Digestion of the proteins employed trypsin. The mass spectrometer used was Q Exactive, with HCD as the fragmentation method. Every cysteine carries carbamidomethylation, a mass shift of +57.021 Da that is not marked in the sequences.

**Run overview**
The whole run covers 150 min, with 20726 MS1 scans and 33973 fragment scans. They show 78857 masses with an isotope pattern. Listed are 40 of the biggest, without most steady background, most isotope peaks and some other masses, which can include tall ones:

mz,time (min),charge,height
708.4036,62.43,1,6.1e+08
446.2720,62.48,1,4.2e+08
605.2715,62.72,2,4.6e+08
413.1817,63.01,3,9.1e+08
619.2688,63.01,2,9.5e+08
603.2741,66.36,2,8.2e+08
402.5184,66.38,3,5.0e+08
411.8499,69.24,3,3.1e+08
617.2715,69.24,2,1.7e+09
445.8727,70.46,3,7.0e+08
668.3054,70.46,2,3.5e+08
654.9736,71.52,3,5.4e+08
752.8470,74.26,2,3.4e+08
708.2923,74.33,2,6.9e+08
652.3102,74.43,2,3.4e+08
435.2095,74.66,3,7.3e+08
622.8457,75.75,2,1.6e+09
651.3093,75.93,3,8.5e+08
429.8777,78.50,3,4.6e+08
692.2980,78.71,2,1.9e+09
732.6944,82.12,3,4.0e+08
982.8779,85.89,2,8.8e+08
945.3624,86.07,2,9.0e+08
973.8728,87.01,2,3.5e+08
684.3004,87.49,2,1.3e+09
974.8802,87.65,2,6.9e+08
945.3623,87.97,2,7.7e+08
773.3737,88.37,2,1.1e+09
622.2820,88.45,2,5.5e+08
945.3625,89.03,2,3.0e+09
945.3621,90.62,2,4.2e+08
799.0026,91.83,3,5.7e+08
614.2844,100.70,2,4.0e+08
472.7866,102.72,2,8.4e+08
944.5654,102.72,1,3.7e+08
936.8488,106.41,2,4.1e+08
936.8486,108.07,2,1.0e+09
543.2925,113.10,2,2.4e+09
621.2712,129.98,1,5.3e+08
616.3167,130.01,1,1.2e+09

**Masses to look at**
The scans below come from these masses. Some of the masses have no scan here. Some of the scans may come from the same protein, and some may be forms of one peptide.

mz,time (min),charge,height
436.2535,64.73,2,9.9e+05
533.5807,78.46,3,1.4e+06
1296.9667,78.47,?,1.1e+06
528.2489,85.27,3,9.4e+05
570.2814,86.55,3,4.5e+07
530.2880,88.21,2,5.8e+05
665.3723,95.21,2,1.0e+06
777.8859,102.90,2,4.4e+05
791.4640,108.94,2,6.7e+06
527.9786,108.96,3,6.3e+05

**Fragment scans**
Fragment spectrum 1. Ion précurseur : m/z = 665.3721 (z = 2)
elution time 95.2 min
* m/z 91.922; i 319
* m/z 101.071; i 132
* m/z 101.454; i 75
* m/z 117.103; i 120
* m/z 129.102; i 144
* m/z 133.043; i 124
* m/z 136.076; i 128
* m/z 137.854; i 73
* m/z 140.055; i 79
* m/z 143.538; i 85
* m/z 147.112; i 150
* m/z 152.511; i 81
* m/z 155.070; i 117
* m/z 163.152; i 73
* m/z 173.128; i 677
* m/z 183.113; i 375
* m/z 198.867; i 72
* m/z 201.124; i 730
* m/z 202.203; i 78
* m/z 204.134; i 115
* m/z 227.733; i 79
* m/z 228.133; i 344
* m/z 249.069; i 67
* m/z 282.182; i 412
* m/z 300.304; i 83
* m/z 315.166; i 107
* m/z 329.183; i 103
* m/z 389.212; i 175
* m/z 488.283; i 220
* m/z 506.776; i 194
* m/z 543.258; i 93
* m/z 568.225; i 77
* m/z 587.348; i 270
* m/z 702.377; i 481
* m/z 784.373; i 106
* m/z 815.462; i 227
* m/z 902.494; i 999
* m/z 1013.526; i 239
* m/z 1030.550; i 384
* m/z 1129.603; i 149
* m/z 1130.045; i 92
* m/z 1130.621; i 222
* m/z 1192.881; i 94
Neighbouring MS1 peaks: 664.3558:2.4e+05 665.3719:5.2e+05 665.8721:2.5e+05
First choice: VTVQSLDVVRVD
Match confidence: 99%
Marked peaks:
- imm(Q), 101.071
- a2, 173.128
- b2-H2O, 183.113
- b2, 201.124
- int VQ, 228.133
- b3-H2O, 282.182
- int VQS, 315.166
- int TVQ, 329.183
- y3, 389.212
- y4, 488.283
- y9-H2O^2, 506.776
- y5, 587.348
- y6, 702.377
- y7, 815.462
- y8, 902.494
- y9-NH3, 1013.526
- y9, 1030.550
- y10, 1129.603

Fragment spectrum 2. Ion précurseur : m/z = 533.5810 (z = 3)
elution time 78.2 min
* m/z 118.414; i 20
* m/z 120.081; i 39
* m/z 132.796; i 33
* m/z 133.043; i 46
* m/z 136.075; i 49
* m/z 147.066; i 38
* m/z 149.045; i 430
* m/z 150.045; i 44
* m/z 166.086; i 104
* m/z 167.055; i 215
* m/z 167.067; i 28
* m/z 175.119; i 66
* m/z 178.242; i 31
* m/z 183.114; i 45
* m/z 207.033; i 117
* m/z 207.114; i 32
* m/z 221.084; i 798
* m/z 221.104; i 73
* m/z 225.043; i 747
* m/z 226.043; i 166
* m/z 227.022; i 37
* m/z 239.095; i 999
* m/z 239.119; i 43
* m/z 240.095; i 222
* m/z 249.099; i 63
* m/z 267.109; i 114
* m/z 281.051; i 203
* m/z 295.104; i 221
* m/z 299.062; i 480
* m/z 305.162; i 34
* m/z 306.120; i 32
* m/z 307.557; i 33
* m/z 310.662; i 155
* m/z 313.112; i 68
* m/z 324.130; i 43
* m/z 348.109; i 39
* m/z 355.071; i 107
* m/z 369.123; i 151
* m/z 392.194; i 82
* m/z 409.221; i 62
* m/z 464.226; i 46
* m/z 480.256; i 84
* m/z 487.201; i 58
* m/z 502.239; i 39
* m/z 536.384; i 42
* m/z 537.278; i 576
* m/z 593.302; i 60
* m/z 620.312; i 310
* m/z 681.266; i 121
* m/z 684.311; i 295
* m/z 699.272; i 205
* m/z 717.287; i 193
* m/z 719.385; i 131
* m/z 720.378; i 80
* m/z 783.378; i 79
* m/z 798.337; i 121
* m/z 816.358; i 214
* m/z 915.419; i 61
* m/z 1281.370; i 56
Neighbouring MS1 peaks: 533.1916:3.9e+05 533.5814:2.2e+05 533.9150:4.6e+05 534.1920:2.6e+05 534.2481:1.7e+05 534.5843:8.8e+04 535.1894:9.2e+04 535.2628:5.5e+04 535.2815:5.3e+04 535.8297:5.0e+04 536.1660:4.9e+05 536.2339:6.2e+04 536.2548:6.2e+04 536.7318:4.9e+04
First choice: Q[+0.9840]HGYETVVM[+15.9949]GASFR
Match confidence: 99%
Marked peaks:
- imm(F), 120.081
- imm(Y), 136.075
- y1, 175.119
- b2-H2O, 249.099
- b2, 267.109
- y2-NH3, 305.162
- b3-H2O, 306.120
- b3, 324.130
- y7^2, 392.194
- y3, 409.221
- y4, 480.256
- b4, 487.201
- y5, 537.278
- y6-CH4SO, 620.312
- y6, 684.311
- b6-H2O, 699.272
- b6, 717.287
- y7-CH4SO, 719.385
- y7, 783.378
- b7-H2O, 798.337
- b7, 816.358
- b8, 915.419

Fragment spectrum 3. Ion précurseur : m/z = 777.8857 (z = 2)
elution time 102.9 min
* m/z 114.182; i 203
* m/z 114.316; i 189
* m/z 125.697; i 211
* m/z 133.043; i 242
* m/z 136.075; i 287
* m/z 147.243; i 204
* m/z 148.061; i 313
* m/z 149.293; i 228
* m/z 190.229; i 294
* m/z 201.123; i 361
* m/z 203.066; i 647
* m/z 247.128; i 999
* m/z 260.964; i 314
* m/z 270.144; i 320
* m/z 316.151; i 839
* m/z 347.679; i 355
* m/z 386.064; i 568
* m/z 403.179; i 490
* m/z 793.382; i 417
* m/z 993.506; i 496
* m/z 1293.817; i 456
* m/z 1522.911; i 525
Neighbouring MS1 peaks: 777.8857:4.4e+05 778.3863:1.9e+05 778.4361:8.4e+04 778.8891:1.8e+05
First choice: SDLSADINEHLIVE
Match confidence: 90%
Marked peaks:
- y1, 148.061
- b2, 203.066
- y2, 247.128
- b3, 316.151
- b4, 403.179

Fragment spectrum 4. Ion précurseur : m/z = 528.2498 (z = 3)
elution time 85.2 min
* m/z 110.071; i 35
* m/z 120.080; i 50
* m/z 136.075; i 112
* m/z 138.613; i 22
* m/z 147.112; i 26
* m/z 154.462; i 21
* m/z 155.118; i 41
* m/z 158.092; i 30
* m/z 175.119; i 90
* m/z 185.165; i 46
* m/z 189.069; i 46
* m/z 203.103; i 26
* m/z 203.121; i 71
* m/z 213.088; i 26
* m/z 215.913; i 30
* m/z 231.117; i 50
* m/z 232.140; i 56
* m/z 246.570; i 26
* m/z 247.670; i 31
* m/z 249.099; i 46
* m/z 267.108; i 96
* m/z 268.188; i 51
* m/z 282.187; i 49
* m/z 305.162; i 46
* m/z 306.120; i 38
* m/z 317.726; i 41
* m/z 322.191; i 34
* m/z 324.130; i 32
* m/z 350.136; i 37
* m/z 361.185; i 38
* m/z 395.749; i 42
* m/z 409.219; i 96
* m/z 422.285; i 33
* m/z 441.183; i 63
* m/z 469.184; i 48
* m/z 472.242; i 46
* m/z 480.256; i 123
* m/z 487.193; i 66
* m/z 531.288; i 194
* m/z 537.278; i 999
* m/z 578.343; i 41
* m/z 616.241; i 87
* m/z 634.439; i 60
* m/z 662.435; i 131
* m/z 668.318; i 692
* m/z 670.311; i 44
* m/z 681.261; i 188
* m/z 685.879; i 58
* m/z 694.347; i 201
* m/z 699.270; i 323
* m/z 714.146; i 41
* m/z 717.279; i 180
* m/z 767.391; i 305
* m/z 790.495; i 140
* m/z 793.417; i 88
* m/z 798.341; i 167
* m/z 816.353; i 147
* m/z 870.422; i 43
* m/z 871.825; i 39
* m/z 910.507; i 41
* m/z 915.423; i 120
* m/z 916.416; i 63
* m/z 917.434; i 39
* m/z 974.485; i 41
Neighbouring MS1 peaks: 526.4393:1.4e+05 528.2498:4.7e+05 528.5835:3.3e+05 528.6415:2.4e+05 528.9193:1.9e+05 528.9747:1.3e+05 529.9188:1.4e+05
Against scan 2, this peptide measures about 15.99 Da lighter. Recurring here: scan 2's b4, b6, b7, b8, y1, y3, y4 and y5. Shifted by that mass: scan 2's y6 to 668.318, y7 to 767.391.
First choice: Q[+0.9840]HGYETVVMGASFR
Match confidence: 99%
Marked peaks:
- imm(H), 110.071
- imm(F), 120.080
- imm(Y), 136.075
- y1-NH3, 158.092
- y1, 175.119
- int MG, 189.069
- int VM-CO, 203.121
- int VM, 231.117
- b2-H2O, 249.099
- b2, 267.108
- y2-NH3, 305.162
- b3-H2O, 306.120
- y2, 322.191
- b3, 324.130
- b6-H2O^2, 350.136
- y3, 409.219
- b4-H2O, 469.184
- y4, 480.256
- b4, 487.193
- y5, 537.278
- b5, 616.241
- y6, 668.318
- b6-H2O, 699.270
- b6, 717.279
- y7, 767.391
- b7-H2O, 798.341
- b7, 816.353
- b8, 915.423

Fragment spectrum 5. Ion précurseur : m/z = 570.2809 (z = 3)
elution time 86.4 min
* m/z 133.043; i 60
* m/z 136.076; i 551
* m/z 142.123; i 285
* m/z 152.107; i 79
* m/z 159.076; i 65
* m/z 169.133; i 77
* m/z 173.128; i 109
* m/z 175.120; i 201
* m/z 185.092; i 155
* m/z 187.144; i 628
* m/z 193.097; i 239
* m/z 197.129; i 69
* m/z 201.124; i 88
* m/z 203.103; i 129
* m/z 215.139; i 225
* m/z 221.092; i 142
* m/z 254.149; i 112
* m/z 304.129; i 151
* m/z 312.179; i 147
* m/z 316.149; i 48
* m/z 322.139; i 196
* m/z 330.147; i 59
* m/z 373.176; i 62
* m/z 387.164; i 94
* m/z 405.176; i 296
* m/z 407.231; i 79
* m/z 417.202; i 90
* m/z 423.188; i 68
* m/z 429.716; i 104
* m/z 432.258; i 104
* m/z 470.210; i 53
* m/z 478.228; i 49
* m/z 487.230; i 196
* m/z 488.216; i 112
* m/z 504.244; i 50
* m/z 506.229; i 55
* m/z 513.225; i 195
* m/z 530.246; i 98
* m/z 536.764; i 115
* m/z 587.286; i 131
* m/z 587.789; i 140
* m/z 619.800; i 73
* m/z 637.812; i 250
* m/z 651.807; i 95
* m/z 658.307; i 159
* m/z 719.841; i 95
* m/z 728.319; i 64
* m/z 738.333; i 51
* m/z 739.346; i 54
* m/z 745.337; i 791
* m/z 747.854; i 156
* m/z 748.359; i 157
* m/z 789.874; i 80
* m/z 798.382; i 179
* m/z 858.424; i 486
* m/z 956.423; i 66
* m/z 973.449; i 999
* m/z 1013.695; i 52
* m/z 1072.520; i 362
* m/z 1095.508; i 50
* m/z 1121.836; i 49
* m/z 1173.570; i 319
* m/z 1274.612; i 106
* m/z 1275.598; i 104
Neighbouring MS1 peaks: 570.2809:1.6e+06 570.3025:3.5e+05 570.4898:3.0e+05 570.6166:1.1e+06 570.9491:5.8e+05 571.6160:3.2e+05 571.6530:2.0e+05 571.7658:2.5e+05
First choice: TLEEVTGDQM[+15.9949]GVSGLR picked at isotope +1
Match confidence: 35%
Marked peaks:
- y1, 175.120
- a2, 187.144
- b2-H2O, 197.129
- b2, 215.139
- y4, 432.258
- y14-H2O^2, 738.333
- b9-NH3, 956.423
- b9, 973.449

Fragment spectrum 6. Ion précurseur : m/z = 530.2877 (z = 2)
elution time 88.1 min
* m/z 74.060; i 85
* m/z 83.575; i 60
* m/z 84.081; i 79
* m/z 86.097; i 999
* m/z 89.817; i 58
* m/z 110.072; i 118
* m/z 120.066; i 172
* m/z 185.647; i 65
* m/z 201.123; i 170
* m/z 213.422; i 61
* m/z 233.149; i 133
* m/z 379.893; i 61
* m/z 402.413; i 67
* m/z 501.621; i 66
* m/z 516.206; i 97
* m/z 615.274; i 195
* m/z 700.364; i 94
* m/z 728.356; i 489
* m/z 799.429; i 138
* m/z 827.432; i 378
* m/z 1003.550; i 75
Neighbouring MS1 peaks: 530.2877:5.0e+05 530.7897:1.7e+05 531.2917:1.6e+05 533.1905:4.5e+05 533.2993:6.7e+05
First choice: RDDEVIVLT
Match confidence: 99%
Marked peaks:
- imm(T), 74.060
- imm(L/I), 86.097
- y1, 120.066
- y2, 233.149
- b4, 516.206
- b5, 615.274
- a6, 700.364
- b6, 728.356
- a7, 799.429
- b7, 827.432

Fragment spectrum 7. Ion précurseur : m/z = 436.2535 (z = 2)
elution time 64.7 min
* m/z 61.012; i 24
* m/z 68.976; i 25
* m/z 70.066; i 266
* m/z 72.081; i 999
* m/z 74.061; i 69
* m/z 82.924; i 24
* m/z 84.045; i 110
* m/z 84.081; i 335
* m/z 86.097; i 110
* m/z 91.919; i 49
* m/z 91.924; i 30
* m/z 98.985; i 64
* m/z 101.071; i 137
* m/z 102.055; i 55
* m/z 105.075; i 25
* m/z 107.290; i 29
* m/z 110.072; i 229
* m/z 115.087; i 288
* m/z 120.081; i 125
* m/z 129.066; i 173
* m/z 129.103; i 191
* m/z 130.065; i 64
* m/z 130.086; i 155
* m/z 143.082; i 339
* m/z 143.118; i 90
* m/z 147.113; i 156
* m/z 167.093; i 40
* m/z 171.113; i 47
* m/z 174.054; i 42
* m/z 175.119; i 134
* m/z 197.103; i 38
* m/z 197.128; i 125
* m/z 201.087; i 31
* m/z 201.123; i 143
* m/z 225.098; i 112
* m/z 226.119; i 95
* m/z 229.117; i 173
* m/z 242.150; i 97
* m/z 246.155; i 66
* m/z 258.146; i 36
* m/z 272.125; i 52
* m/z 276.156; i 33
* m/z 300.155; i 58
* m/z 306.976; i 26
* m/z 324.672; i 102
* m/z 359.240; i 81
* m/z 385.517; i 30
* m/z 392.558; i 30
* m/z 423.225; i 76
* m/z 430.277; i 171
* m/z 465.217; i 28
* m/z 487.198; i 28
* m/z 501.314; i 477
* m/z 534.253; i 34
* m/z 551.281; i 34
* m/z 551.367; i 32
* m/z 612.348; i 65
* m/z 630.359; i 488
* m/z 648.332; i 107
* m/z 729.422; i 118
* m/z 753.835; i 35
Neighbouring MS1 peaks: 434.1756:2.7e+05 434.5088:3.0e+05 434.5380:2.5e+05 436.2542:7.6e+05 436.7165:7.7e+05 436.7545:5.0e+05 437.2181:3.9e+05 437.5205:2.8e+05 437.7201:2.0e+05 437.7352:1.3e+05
First choice: AAVEAAIAR
Match confidence: 99%
Marked peaks:
- imm(V), 72.081
- imm(E-H2O), 84.045
- imm(L/I), 86.097
- imm(E), 102.055
- a2, 115.087
- b2, 143.082
- int AV-CO, 143.118
- int AV, 171.113
- y1, 175.119
- int EA, 201.087
- int VE-CO, 201.123
- int VE, 229.117
- b3, 242.150
- y2, 246.155
- int EAA, 272.125
- int AVE, 300.155
- y3, 359.240
- y4, 430.277
- y5, 501.314
- y6-H2O, 612.348
- y6, 630.359
- y7, 729.422

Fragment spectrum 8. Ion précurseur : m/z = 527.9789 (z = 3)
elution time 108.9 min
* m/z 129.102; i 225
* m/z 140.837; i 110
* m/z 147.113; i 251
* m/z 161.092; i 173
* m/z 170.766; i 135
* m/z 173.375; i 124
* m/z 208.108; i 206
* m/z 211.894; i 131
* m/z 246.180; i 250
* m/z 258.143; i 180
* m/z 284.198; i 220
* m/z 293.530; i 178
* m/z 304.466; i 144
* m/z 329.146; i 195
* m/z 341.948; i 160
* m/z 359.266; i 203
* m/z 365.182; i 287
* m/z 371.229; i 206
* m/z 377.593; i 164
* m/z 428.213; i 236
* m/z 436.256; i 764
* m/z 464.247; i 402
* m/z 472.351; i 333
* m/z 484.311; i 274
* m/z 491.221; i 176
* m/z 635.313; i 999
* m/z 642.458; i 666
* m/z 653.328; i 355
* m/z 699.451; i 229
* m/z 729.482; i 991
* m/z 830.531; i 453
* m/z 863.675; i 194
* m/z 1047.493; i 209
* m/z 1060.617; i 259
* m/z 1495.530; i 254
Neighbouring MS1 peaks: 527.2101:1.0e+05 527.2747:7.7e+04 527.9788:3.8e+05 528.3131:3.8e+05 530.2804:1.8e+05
First choice: QPVGVGDVTSGLLLVK
Match confidence: 99%
Marked peaks:
- y1-H2O, 129.102
- y1, 147.113
- b2-H2O, 208.108
- y2, 246.180
- int SGL, 258.143
- int GLL, 284.198
- int GVGD, 329.146
- y3, 359.266
- b4-NH3, 365.182
- int SGLL, 371.229
- b5-NH3, 464.247
- y4, 472.351
- b7-H2O, 635.313
- y6, 642.458
- b7, 653.328
- y7, 729.482
- y8, 830.531

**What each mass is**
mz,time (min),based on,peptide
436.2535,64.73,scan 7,AAVEAAIAR
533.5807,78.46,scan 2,Q[+0.9840]HGYETVVM[+15.9949]GASFR
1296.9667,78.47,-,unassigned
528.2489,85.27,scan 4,Q[+0.9840]HGYETVVMGASFR
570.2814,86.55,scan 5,TLEEVTGDQM[+15.9949]GVSGLR picked at isotope +1 (only a guess)
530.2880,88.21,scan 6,RDDEVIVLT
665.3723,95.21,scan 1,VTVQSLDVVRVD
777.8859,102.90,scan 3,SDLSADINEHLIVE
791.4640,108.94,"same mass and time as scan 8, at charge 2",QPVGVGDVTSGLLLVK
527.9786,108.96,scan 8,QPVGVGDVTSGLLLVK